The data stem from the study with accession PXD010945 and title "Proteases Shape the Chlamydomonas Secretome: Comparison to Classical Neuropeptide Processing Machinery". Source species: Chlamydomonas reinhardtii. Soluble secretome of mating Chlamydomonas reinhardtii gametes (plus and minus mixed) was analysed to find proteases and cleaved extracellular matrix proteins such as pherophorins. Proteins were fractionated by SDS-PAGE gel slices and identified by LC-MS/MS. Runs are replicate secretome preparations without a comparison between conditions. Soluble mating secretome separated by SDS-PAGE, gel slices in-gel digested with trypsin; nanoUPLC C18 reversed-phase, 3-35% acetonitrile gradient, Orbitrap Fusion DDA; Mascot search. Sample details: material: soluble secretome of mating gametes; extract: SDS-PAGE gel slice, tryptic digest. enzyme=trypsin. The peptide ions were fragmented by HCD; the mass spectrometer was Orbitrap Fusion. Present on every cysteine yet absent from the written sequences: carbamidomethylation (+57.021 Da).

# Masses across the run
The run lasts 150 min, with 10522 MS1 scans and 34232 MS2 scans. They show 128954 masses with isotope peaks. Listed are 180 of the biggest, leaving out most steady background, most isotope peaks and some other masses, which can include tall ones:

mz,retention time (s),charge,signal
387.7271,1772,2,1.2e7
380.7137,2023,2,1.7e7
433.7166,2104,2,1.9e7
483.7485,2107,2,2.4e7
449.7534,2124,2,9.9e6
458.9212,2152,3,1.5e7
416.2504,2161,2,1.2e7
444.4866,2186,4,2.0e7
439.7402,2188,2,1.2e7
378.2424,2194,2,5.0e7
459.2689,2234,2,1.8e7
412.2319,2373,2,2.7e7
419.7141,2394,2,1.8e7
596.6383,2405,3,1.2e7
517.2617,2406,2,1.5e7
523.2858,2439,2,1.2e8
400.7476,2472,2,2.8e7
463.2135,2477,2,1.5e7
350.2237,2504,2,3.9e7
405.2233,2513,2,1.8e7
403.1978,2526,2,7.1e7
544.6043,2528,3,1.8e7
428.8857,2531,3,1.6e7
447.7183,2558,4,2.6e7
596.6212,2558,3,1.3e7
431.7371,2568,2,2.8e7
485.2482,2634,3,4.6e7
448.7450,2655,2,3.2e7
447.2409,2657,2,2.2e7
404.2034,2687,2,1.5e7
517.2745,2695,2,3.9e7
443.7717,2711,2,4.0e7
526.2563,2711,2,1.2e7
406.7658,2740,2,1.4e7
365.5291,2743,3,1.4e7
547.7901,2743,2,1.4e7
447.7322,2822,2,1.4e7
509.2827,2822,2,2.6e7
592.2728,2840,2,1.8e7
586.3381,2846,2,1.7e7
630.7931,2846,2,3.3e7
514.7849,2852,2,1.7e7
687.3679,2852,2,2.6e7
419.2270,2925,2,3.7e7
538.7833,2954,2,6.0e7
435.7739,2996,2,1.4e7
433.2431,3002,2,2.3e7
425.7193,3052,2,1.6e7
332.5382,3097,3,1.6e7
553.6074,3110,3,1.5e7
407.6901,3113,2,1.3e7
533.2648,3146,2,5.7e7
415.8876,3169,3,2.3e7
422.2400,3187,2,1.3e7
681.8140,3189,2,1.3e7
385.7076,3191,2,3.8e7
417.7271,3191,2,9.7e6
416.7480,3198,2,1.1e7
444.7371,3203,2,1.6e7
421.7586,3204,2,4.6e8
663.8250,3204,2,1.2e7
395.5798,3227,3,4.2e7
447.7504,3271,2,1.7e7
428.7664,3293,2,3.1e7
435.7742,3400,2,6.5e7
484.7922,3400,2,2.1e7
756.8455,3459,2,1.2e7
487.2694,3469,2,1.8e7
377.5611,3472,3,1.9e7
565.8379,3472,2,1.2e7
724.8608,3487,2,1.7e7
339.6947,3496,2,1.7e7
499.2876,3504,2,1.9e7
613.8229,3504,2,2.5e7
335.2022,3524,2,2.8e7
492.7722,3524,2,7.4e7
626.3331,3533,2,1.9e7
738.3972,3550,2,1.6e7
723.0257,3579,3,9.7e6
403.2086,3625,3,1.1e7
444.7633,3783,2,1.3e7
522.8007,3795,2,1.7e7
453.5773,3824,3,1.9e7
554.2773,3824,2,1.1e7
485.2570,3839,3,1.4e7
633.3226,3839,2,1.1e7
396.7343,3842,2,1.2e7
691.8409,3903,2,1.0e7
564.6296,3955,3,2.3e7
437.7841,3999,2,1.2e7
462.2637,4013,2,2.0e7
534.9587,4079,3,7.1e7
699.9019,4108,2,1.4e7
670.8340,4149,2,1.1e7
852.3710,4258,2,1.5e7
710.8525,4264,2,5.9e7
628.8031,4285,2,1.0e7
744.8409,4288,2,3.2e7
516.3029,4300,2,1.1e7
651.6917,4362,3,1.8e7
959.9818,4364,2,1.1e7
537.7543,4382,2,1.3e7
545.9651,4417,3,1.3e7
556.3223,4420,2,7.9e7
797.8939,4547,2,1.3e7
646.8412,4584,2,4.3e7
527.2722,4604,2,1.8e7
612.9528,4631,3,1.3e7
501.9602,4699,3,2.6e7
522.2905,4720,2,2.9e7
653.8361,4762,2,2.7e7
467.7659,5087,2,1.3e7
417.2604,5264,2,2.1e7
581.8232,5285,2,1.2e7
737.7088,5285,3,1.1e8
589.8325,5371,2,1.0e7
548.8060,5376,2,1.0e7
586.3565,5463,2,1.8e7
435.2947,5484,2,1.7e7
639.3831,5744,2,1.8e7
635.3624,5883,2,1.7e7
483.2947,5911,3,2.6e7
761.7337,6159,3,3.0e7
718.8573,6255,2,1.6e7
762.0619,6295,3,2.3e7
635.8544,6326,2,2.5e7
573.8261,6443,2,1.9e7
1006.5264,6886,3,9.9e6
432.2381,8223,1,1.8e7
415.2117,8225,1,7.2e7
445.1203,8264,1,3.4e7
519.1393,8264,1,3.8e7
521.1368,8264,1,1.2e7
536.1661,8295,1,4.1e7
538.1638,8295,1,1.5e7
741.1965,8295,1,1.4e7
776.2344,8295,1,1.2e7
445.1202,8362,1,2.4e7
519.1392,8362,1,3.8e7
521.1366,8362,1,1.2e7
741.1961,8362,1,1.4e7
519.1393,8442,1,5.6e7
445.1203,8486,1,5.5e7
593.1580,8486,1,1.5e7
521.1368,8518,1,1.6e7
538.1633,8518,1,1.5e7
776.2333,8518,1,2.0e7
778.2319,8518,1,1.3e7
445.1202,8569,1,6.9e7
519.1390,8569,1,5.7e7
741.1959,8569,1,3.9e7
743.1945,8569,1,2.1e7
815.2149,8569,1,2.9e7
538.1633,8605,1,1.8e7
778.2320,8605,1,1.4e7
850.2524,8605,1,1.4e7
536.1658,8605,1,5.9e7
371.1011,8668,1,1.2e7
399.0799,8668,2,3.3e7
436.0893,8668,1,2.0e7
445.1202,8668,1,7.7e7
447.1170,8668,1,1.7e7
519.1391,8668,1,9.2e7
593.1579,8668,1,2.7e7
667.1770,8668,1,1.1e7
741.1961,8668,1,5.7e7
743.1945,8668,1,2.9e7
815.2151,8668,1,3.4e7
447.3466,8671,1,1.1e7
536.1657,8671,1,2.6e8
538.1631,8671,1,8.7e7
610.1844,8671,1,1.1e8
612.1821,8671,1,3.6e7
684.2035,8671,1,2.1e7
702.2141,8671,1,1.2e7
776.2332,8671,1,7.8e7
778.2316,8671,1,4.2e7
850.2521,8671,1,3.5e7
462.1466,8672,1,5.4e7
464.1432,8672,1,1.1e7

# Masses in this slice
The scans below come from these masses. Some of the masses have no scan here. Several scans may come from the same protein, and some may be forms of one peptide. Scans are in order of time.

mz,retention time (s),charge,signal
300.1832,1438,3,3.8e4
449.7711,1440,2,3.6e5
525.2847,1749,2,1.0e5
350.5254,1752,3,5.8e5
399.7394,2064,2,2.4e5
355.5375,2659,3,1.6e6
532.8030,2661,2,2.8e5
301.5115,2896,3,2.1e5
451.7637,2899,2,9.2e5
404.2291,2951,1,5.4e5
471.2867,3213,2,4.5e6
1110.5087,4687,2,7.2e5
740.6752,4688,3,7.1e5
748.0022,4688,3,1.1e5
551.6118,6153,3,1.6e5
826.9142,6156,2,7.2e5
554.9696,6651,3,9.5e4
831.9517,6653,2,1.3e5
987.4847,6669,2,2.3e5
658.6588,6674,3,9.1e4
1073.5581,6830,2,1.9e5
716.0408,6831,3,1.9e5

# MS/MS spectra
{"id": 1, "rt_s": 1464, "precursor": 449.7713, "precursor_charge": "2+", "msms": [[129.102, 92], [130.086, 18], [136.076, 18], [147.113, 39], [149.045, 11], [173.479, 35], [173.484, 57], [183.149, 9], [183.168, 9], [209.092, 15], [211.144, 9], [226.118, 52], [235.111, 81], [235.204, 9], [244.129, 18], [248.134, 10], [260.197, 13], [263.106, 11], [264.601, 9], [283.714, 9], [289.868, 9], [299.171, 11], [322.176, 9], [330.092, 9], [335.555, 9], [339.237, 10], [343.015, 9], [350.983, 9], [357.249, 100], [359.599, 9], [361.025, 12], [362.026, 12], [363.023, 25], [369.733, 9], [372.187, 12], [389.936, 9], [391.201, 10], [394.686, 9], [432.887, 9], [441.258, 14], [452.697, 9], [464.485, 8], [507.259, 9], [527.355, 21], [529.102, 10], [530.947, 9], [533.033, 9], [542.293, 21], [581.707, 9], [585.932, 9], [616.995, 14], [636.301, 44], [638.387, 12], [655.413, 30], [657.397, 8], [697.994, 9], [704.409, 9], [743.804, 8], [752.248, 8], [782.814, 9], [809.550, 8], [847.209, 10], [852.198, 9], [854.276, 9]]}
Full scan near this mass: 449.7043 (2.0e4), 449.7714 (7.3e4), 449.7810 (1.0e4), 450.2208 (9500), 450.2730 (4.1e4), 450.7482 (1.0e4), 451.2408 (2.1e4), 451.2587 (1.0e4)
First choice: DKQAVPLK, probability 99%
From: peptidylprolyl isomerase (CHLRE_03g189800v5, A8IRU6)
Labelled peaks: 129.102 -> y1-H2O; 130.086 -> y1-NH3; 147.113 -> y1; 226.118 -> b2-H2O; 244.129 -> b2; 260.197 -> y2; 299.171 -> int(QAV); 339.237 -> y3-H2O; 357.249 -> y3; 372.187 -> b3; 441.258 -> p-NH3++; 527.355 -> y5; 542.293 -> b5; 638.387 -> y6-NH3; 655.413 -> y6

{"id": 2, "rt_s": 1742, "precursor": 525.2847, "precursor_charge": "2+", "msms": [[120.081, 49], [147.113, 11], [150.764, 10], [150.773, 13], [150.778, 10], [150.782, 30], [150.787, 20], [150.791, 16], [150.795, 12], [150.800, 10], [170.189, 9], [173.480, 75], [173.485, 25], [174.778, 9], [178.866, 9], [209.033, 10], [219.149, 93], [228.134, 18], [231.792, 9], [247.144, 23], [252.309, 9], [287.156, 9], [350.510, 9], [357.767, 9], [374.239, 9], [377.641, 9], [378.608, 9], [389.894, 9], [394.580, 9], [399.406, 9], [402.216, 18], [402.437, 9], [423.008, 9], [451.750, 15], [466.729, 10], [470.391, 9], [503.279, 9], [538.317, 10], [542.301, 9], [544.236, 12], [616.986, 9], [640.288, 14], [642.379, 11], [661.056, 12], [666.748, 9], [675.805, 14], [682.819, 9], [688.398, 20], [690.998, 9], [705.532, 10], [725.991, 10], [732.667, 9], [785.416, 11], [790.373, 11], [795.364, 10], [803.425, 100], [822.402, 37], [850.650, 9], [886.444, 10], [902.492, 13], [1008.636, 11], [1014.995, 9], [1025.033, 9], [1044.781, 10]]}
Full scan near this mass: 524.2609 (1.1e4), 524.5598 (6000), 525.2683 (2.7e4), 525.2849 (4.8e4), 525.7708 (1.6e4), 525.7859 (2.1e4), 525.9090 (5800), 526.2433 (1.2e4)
First choice: FVDGKENLK, probability 99%
From: peptidylprolyl isomerase (CHLRE_03g189800v5, A8IRU6)
Labelled peaks: 120.081 -> imm. F; 147.113 -> y1; 219.149 -> a2; 247.144 -> b2; 374.239 -> y3; 402.216 -> y7++; 451.750 -> y8++; 503.279 -> y4; 688.398 -> y6; 785.416 -> y7-H2O; 790.373 -> b7; 803.425 -> y7; 902.492 -> y8

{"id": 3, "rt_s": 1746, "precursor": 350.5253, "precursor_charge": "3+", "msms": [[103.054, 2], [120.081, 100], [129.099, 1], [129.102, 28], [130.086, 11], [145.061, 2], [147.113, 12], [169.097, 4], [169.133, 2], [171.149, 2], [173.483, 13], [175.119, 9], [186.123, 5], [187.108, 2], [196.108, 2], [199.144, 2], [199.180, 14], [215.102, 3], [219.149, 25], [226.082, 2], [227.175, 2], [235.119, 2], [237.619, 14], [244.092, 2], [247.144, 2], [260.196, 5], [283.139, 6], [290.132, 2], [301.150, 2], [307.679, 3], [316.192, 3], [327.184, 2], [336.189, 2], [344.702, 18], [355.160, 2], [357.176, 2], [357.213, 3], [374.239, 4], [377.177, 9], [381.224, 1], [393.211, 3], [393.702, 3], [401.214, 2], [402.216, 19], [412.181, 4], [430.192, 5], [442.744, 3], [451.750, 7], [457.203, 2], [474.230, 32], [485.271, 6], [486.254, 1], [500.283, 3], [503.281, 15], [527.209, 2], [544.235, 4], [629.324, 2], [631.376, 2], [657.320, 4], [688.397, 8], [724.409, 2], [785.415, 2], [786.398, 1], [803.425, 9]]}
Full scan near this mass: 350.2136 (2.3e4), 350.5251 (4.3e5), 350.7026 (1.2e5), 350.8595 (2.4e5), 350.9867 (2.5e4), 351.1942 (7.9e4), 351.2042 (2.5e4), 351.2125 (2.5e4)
Same neutral mass as scan 2, in a different charge state and at about the same time. Shared peaks include that scan's b2, y1, y3, y4, y6, y7, y7++ and y8++.
First choice: FVDGKENLK, probability 99%
From: peptidylprolyl isomerase (CHLRE_03g189800v5, A8IRU6)
Labelled peaks: 120.081 -> imm. F; 129.102 -> y1-H2O; 130.086 -> y1-NH3; 147.113 -> y1; 186.123 -> int(GK); 187.108 -> int(VD-CO); 215.102 -> int(VD); 219.149 -> a2; 226.082 -> int(EN-H2O); 244.092 -> int(EN); 247.144 -> b2; 260.196 -> y2; 301.150 -> int(DGK); 307.679 -> y5-NH3++; 316.192 -> y5++; 336.189 -> y6-NH3++; 344.702 -> y6++; 357.176 -> int(ENL); 357.213 -> y3-NH3; 374.239 -> y3; 393.211 -> y7-H2O++; 393.702 -> y7-NH3++; 402.216 -> y7++; 430.192 -> int(DGKE); 442.744 -> y8-H2O++; 451.750 -> y8++; 485.271 -> y4-H2O; 486.254 -> y4-NH3; 503.281 -> y4; 631.376 -> y5; 688.397 -> y6; 785.415 -> y7-H2O; 786.398 -> y7-NH3; 803.425 -> y7

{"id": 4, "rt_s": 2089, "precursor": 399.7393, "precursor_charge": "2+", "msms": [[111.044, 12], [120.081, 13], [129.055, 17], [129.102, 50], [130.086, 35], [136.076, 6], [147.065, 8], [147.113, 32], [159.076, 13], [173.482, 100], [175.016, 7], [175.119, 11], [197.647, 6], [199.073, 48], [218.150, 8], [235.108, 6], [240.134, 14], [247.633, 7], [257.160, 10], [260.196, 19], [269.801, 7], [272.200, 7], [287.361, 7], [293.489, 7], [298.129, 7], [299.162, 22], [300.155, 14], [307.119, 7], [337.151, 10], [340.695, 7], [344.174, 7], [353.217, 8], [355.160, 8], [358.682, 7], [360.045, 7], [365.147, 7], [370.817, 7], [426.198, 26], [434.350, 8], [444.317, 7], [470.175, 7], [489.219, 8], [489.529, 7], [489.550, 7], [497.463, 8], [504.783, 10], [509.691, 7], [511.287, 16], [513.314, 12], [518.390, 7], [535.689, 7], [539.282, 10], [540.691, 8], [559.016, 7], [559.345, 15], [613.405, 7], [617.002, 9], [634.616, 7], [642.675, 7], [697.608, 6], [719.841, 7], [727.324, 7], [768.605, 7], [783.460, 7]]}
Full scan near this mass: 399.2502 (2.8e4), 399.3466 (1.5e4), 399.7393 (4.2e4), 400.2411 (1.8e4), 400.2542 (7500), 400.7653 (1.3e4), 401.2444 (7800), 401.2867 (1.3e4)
First choice: (-17.03)-QKDAIIK, probability 99%
From: peptidylprolyl isomerase (CHLRE_03g189800v5, A8IRU6)
Labelled peaks: 129.102 -> y1-H2O; 130.086 -> y1-NH3; 147.113 -> y1; 240.134 -> b2; 260.196 -> y2; 300.155 -> int(DAI); 337.151 -> b3-H2O; 355.160 -> b3; 426.198 -> b4; 444.317 -> y4; 511.287 -> a5; 539.282 -> b5; 559.345 -> y5

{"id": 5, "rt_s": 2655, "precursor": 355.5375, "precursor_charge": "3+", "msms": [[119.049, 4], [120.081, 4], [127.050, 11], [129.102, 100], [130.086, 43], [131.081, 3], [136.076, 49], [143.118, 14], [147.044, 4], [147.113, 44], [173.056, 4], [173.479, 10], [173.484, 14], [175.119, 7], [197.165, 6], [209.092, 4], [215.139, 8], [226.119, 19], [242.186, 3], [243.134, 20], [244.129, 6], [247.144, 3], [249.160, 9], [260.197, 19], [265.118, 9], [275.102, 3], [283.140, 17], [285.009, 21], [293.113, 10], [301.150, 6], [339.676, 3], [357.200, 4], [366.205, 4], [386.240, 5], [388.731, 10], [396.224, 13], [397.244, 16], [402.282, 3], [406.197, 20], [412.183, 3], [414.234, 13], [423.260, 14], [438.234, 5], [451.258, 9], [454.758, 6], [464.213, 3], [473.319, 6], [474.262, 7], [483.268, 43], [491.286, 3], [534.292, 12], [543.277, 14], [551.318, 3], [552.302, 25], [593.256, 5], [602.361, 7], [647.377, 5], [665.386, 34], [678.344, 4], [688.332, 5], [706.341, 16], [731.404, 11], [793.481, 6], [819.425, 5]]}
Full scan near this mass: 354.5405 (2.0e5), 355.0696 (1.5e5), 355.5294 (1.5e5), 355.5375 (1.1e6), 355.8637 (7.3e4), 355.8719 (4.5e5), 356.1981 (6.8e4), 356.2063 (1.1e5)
First choice: VGDKIEYIK, probability 99%
From: peptidylprolyl isomerase (CHLRE_03g189800v5, A8IRU6)
Labelled peaks: 129.102 -> a2; 130.086 -> y1-NH3; 136.076 -> imm. Y; 147.113 -> y1; 173.056 -> int(GD); 215.139 -> int(IE-CO); 242.186 -> y2-H2O; 243.134 -> int(IE); 244.129 -> a3; 260.197 -> y2; 265.118 -> int(EY-CO); 275.102 -> int(EY-H2O); 293.113 -> int(EY); 301.150 -> int(GDK); 388.731 -> y6-NH3++; 397.244 -> y6++; 406.197 -> int(IEY); 414.234 -> int(GDKI); 423.260 -> y3; 454.758 -> y7++; 474.262 -> y8-H2O++; 483.268 -> y8++; 534.292 -> y4-H2O; 552.302 -> y4; 647.377 -> y5-H2O; 665.386 -> y5; 793.481 -> y6

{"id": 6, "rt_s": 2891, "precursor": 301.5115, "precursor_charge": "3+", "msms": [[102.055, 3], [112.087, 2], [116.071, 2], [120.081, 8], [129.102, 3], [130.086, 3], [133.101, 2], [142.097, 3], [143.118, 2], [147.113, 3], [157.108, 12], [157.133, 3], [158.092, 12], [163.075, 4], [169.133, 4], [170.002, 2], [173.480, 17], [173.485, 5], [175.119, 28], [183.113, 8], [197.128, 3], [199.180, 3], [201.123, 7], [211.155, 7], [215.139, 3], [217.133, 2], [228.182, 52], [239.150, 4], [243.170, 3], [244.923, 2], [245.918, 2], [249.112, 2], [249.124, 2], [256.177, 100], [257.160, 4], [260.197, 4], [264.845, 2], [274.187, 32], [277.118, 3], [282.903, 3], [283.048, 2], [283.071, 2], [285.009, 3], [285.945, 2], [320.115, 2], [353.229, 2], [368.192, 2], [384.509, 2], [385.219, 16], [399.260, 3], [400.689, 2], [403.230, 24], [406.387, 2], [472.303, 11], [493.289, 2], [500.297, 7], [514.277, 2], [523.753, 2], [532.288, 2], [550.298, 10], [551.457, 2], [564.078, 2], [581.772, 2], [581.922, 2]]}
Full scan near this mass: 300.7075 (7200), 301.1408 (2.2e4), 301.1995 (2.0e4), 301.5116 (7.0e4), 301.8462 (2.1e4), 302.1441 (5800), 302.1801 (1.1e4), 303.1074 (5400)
First choice: RVPFEVR, probability 95%
From: peptidylprolyl isomerase (CHLRE_03g189800v5, A8IRU6)
Labelled peaks: 102.055 -> imm. E; 112.087 -> imm. R-NH3; 120.081 -> b2-NH3++; 157.108 -> y1-H2O; 158.092 -> y1-NH3; 169.133 -> int(VP-CO); 175.119 -> y1; 197.128 -> int(VP); 228.182 -> a2; 239.150 -> b2-NH3; 249.124 -> int(FE-CO); 256.177 -> b2; 257.160 -> y2-NH3; 274.187 -> y2; 277.118 -> int(FE); 353.229 -> b3; 385.219 -> y3-H2O; 403.230 -> y3; 472.303 -> a4; 500.297 -> b4; 532.288 -> y4-H2O; 550.298 -> y4

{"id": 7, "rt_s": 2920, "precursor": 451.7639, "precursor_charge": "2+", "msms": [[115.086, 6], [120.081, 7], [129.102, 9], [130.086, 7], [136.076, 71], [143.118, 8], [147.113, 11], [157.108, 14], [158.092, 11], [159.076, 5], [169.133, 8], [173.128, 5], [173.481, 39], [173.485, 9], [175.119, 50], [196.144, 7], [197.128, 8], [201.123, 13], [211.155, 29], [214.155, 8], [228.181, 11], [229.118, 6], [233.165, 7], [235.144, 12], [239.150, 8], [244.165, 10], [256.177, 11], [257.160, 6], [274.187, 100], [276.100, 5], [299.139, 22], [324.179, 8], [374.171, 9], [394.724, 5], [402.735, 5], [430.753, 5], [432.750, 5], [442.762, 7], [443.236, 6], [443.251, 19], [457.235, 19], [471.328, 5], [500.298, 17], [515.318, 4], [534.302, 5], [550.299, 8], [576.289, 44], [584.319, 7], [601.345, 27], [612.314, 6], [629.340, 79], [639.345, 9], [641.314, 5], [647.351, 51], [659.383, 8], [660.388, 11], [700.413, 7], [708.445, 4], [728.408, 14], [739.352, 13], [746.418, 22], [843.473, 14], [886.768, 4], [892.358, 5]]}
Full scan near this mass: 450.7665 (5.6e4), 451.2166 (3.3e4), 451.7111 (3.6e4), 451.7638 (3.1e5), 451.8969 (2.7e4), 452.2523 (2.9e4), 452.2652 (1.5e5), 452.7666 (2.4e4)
The same neutral mass as scan 6, at another charge and at about the same time. The peaks in common include scan 6's b2, b4, y1, y2 and y4.
First choice: RVPFEVR, probability 99%
From: peptidylprolyl isomerase (CHLRE_03g189800v5, A8IRU6)
Labelled peaks: 120.081 -> imm. F; 157.108 -> y1-H2O; 158.092 -> y1-NH3; 169.133 -> int(VP-CO); 175.119 -> y1; 197.128 -> int(VP); 201.123 -> int(EV-CO); 228.181 -> a2; 229.118 -> int(EV); 239.150 -> b2-NH3; 256.177 -> b2; 257.160 -> y2-NH3; 274.187 -> y2; 324.179 -> y5++; 374.171 -> int(PFE); 442.762 -> p-H2O++; 443.251 -> p-NH3++; 500.298 -> b4; 550.299 -> y4; 601.345 -> a5; 612.314 -> b5-NH3; 629.340 -> b5; 647.351 -> y5; 700.413 -> a6; 728.408 -> b6; 746.418 -> y6

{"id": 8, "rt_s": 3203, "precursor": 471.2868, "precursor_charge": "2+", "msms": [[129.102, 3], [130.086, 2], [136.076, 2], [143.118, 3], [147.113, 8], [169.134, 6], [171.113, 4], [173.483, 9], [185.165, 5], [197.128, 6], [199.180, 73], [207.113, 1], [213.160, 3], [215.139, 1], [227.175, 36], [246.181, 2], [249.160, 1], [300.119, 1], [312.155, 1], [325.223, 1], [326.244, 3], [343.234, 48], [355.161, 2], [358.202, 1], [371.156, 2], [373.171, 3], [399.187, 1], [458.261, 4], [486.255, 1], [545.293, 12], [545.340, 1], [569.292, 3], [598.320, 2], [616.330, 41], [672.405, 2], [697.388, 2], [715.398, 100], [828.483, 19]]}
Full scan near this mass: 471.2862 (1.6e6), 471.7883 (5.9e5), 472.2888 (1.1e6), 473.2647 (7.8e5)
First choice: ILVASDPVK, probability 99%
From: peptidylprolyl isomerase (CHLRE_03g189800v5, A8IRU6)
Labelled peaks: 129.102 -> y1-H2O; 130.086 -> y1-NH3; 143.118 -> int(VA-CO); 147.113 -> y1; 169.134 -> int(PV-CO); 171.113 -> int(VA); 185.165 -> int(LV-CO); 197.128 -> int(PV); 199.180 -> a2; 213.160 -> int(LV); 227.175 -> b2; 246.181 -> y2; 300.119 -> int(SDP); 312.155 -> int(DPV); 325.223 -> y3-H2O; 326.244 -> b3; 343.234 -> y3; 358.202 -> y7++; 371.156 -> int(ASDP); 373.171 -> int(VASD); 399.187 -> int(SDPV); 458.261 -> y4; 545.293 -> y5; 598.320 -> y6-H2O; 616.330 -> y6; 697.388 -> y7-H2O; 715.398 -> y7; 828.483 -> y8

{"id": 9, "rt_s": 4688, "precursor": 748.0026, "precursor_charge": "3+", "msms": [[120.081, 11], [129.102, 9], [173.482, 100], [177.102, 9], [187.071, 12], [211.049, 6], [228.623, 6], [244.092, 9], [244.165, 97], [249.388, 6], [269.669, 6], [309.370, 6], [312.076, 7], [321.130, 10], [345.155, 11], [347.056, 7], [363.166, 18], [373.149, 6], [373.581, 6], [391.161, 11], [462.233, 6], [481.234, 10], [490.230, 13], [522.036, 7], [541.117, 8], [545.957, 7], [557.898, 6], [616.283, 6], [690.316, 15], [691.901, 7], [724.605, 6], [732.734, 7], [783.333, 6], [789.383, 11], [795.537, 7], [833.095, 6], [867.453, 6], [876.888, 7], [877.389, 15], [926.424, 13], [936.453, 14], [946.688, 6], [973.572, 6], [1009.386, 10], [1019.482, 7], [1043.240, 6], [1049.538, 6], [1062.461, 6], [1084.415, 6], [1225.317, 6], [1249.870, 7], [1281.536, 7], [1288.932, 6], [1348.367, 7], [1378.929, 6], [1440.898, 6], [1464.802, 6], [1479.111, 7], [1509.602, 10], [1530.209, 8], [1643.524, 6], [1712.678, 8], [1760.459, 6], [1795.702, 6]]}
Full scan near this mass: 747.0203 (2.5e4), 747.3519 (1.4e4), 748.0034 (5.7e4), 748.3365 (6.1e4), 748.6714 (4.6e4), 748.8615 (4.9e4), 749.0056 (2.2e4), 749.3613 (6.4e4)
First choice: ADGFVVQTGDPDGPADGYVDPK and a sodium ion in place of a proton (+21.982 Da), position not fixed by the fragments, probability 40%; else something unlisted, probability 60%
From: peptidylprolyl isomerase (CHLRE_03g189800v5, A8IRU6), if the peptide is right
Labelled peaks: 120.081 -> imm. F; 129.102 -> y1-H2O; 187.071 -> b2; 244.092 -> b3; 244.165 -> y2; 363.166 -> a4; 373.149 -> b4-H2O; 391.161 -> b4; 462.233 -> a5; 481.234 -> y9++; 490.230 -> b5; 876.888 -> y17++; 877.389 -> y17++ isotope; 926.424 -> y18++; 1281.536 -> b13

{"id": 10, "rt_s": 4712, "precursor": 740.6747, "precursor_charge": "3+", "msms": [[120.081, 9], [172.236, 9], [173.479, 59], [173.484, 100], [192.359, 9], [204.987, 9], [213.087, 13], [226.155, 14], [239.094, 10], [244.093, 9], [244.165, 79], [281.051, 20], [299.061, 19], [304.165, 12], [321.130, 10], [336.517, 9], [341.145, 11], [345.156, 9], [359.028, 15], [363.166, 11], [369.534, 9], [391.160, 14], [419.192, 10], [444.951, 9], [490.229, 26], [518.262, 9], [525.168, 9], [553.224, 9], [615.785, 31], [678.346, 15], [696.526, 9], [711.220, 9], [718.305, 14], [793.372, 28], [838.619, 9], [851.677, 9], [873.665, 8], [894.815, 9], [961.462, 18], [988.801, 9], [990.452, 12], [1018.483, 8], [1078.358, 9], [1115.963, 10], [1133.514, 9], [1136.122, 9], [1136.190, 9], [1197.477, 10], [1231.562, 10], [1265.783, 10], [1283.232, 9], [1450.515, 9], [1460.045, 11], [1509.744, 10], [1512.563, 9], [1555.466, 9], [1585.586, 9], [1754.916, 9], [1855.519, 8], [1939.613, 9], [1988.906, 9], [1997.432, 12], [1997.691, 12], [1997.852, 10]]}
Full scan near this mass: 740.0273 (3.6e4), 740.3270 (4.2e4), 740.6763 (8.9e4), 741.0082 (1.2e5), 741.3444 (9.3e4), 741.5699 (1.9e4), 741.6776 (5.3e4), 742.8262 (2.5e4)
First choice: ADGFVVQTGDPDGPADGYVDPK, probability 90%
From: peptidylprolyl isomerase (CHLRE_03g189800v5, A8IRU6)
Labelled peaks: 120.081 -> imm. F; 226.155 -> y2-H2O; 244.093 -> b3; 244.165 -> y2; 304.165 -> int(GFV); 341.145 -> int(DGPA); 363.166 -> a4; 391.160 -> b4; 419.192 -> int(DGFV); 490.229 -> b5; 553.224 -> int(PDGPAD); 615.785 -> y12++; 678.346 -> y6; 793.372 -> y7; 961.462 -> y9; 990.452 -> b10; 1018.483 -> y10; 1133.514 -> y11

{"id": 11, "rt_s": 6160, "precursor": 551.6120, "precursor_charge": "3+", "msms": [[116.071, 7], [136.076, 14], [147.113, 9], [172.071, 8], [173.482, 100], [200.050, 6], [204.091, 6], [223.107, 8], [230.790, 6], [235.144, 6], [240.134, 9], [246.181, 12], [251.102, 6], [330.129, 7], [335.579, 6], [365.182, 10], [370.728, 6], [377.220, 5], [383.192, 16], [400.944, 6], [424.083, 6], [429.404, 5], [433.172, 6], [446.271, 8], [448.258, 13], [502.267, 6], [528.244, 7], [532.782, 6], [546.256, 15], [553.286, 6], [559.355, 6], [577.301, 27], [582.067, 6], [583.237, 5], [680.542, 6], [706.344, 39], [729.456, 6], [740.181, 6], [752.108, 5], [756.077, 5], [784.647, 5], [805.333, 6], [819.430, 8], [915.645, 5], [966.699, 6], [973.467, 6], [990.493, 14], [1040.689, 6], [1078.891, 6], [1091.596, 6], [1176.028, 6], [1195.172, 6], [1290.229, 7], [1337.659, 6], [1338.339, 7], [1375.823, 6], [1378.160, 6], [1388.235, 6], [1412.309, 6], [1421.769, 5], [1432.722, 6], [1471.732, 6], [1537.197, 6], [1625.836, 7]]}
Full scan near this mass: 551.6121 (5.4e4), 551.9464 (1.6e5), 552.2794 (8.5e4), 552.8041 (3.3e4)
First choice: EALSYVGNIEEAMVK, probability 99%
From: peptidylprolyl isomerase (CHLRE_03g189800v5, A8IRU6)
Labelled peaks: 136.076 -> imm. Y; 147.113 -> y1; 246.181 -> y2; 330.129 -> int(EEA); 377.220 -> y3; 383.192 -> b4-H2O; 448.258 -> y4; 546.256 -> b5-H2O; 577.301 -> y5; 706.344 -> y6; 819.430 -> y7; 973.467 -> y9-NH3; 990.493 -> y9

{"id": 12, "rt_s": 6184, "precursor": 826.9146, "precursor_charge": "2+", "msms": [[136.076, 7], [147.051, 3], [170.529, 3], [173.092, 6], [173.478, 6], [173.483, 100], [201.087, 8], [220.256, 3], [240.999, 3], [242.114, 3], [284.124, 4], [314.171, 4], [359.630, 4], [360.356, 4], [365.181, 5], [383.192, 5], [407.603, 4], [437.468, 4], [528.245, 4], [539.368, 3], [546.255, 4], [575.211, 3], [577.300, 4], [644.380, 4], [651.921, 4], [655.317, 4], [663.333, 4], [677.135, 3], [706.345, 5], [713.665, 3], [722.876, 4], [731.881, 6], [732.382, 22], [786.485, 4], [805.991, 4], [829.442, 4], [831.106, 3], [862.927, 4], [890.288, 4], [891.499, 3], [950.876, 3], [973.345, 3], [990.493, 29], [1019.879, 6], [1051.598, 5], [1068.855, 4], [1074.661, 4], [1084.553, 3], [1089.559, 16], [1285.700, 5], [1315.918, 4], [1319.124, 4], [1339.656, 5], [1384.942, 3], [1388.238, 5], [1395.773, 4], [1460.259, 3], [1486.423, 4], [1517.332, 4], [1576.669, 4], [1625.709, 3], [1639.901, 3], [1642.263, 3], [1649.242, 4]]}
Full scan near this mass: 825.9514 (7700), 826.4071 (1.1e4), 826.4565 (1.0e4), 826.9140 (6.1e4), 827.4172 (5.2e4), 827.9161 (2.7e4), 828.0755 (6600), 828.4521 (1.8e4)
Same neutral mass as scan 11, in a different charge state and at about the same time. Recurring here: scan 11's y5, y6 and y9.
First choice: EALSYVGNIEEAMVK, probability 90%
From: peptidylprolyl isomerase (CHLRE_03g189800v5, A8IRU6)
Labelled peaks: 136.076 -> imm. Y; 173.092 -> a2; 201.087 -> b2; 314.171 -> b3; 383.192 -> b4-H2O; 546.255 -> b5-H2O; 577.300 -> y5; 663.333 -> b6; 706.345 -> y6; 990.493 -> y9; 1089.559 -> y10; 1339.656 -> y12

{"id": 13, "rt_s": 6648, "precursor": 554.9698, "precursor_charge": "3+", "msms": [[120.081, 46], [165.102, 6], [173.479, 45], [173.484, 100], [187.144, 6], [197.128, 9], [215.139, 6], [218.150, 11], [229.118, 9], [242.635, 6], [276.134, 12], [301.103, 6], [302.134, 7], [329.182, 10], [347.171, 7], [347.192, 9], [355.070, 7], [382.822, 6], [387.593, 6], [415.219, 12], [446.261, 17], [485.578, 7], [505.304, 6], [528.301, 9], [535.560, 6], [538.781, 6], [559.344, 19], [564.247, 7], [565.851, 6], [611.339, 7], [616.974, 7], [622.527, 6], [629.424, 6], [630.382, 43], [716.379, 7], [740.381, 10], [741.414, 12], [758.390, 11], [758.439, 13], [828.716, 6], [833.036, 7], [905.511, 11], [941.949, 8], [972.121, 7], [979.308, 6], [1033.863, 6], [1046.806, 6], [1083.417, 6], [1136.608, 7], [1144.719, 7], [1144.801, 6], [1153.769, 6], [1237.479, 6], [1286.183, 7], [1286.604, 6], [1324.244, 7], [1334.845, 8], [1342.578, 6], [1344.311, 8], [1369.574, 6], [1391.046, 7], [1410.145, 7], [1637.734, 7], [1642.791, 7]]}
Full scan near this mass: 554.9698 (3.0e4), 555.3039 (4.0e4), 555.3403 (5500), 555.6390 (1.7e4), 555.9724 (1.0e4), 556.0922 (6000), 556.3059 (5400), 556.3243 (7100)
First choice: LTEALTEFQAIVEAK, probability 99%
From: peptidylprolyl isomerase (CHLRE_03g189800v5, A8IRU6)
Labelled peaks: 120.081 -> imm. F; 187.144 -> a2; 197.128 -> b2-H2O; 215.139 -> b2; 218.150 -> y2; 302.134 -> int(TEA); 329.182 -> y3-H2O; 347.171 -> int(FQA); 347.192 -> y3; 415.219 -> b4; 446.261 -> y4; 528.301 -> b5; 559.344 -> y5; 611.339 -> b6-H2O; 630.382 -> y6; 740.381 -> b7-H2O; 741.414 -> y7-NH3; 758.390 -> b7; 758.439 -> y7; 905.511 -> y8

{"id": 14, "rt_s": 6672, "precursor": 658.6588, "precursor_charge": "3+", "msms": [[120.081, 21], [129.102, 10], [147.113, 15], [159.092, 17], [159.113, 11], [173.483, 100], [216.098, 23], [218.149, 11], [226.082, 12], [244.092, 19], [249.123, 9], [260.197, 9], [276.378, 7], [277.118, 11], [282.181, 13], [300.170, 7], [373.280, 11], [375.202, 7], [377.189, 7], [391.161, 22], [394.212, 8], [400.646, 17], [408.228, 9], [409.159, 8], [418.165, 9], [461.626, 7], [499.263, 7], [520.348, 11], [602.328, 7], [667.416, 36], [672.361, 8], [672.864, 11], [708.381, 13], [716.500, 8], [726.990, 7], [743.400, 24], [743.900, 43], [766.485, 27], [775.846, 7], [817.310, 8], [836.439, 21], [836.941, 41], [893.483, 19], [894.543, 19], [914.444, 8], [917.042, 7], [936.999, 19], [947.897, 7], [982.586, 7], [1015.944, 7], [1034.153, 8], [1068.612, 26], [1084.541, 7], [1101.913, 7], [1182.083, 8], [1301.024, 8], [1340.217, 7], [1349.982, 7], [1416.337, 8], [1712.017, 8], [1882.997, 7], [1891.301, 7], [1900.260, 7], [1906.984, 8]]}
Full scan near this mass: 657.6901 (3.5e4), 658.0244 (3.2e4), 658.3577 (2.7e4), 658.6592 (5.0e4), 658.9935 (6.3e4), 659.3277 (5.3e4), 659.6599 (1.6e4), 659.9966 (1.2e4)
First choice: NEFENNSASSQVFFLLK, probability 99%
From: peptidylprolyl isomerase (CHLRE_03g189800v5, A8IRU6)
Labelled peaks: 120.081 -> imm. F; 129.102 -> y1-H2O; 147.113 -> y1; 216.098 -> a2; 226.082 -> b2-H2O; 244.092 -> b2; 260.197 -> y2; 373.280 -> y3; 375.202 -> int(QVF); 391.161 -> b3; 394.212 -> int(VFF); 408.228 -> int(FFL); 520.348 -> y4; 667.416 -> y5; 766.485 -> y6; 817.310 -> b7-H2O; 894.543 -> y7; 1068.612 -> y9

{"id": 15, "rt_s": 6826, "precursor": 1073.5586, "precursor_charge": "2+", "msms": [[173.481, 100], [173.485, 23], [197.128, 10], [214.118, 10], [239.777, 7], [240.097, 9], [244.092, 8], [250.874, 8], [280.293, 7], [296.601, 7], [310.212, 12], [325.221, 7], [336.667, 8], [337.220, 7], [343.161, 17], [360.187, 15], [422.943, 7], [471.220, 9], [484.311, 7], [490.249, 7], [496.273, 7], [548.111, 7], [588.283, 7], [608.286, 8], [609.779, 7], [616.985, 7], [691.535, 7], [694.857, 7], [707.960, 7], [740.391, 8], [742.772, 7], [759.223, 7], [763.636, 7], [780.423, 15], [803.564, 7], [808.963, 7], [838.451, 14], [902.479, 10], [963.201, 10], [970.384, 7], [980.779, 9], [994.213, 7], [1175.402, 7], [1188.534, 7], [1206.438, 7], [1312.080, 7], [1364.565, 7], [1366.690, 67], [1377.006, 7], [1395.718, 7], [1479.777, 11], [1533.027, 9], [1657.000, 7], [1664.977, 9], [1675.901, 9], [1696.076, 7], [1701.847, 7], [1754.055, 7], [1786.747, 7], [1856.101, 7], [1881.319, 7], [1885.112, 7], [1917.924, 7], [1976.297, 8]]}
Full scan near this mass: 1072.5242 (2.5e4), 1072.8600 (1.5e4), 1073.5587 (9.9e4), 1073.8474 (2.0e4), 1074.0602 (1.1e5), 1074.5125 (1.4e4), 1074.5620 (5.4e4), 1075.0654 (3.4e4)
First choice: VNEQPVLPFNAYGTLAWAR, probability 90%
From: peptidylprolyl isomerase (CHLRE_03g189800v5, A8IRU6)
Labelled peaks: 214.118 -> b2; 310.212 -> int(PVL); 343.161 -> b3; 471.220 -> b4; 740.391 -> y13++; 780.423 -> b7; 838.451 -> y15++; 902.479 -> y16++; 1366.690 -> y12; 1479.777 -> y13; 1675.901 -> y15

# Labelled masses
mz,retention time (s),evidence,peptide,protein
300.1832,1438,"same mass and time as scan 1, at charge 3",DKQAVPLK,peptidylprolyl isomerase (A8IRU6)
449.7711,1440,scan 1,DKQAVPLK,peptidylprolyl isomerase (A8IRU6)
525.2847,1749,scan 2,FVDGKENLK,peptidylprolyl isomerase (A8IRU6)
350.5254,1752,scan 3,FVDGKENLK,peptidylprolyl isomerase (A8IRU6)
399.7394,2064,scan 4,(-17.03)-QKDAIIK,peptidylprolyl isomerase (A8IRU6)
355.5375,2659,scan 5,VGDKIEYIK,peptidylprolyl isomerase (A8IRU6)
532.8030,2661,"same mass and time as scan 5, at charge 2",VGDKIEYIK,peptidylprolyl isomerase (A8IRU6)
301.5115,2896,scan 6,RVPFEVR,peptidylprolyl isomerase (A8IRU6)
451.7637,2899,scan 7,RVPFEVR,peptidylprolyl isomerase (A8IRU6)
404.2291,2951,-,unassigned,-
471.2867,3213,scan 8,ILVASDPVK,peptidylprolyl isomerase (A8IRU6)
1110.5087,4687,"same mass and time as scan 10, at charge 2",ADGFVVQTGDPDGPADGYVDPK,peptidylprolyl isomerase (A8IRU6)
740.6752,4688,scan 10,ADGFVVQTGDPDGPADGYVDPK,peptidylprolyl isomerase (A8IRU6)
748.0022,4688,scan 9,"ADGFVVQTGDPDGPADGYVDPK, carrying a sodium ion in place of a proton (+21.982 Da) at an undetermined site (only a guess)","peptidylprolyl isomerase (A8IRU6), if the peptide is right"
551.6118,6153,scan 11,EALSYVGNIEEAMVK,peptidylprolyl isomerase (A8IRU6)
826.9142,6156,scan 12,EALSYVGNIEEAMVK,peptidylprolyl isomerase (A8IRU6)
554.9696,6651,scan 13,LTEALTEFQAIVEAK,peptidylprolyl isomerase (A8IRU6)
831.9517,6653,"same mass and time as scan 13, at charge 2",LTEALTEFQAIVEAK,peptidylprolyl isomerase (A8IRU6)
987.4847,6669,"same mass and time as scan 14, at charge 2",NEFENNSASSQVFFLLK,peptidylprolyl isomerase (A8IRU6)
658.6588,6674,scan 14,NEFENNSASSQVFFLLK,peptidylprolyl isomerase (A8IRU6)
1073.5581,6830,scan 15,VNEQPVLPFNAYGTLAWAR,peptidylprolyl isomerase (A8IRU6)
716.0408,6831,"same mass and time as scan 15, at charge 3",VNEQPVLPFNAYGTLAWAR,peptidylprolyl isomerase (A8IRU6)

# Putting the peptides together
- Scans 1, 2, 3, 4, 5, 6, 7, 8, 10, 11, 12, 13, 14 and 15: 11 peptides of peptidylprolyl isomerase (CHLRE_03g189800v5, A8IRU6). These scans cover residues 73-81, 137-143, 160-182, 185-199, 272-293, 299-305, 324-359 and 393-410 of its 413 residues. Scan 9 may belong here too.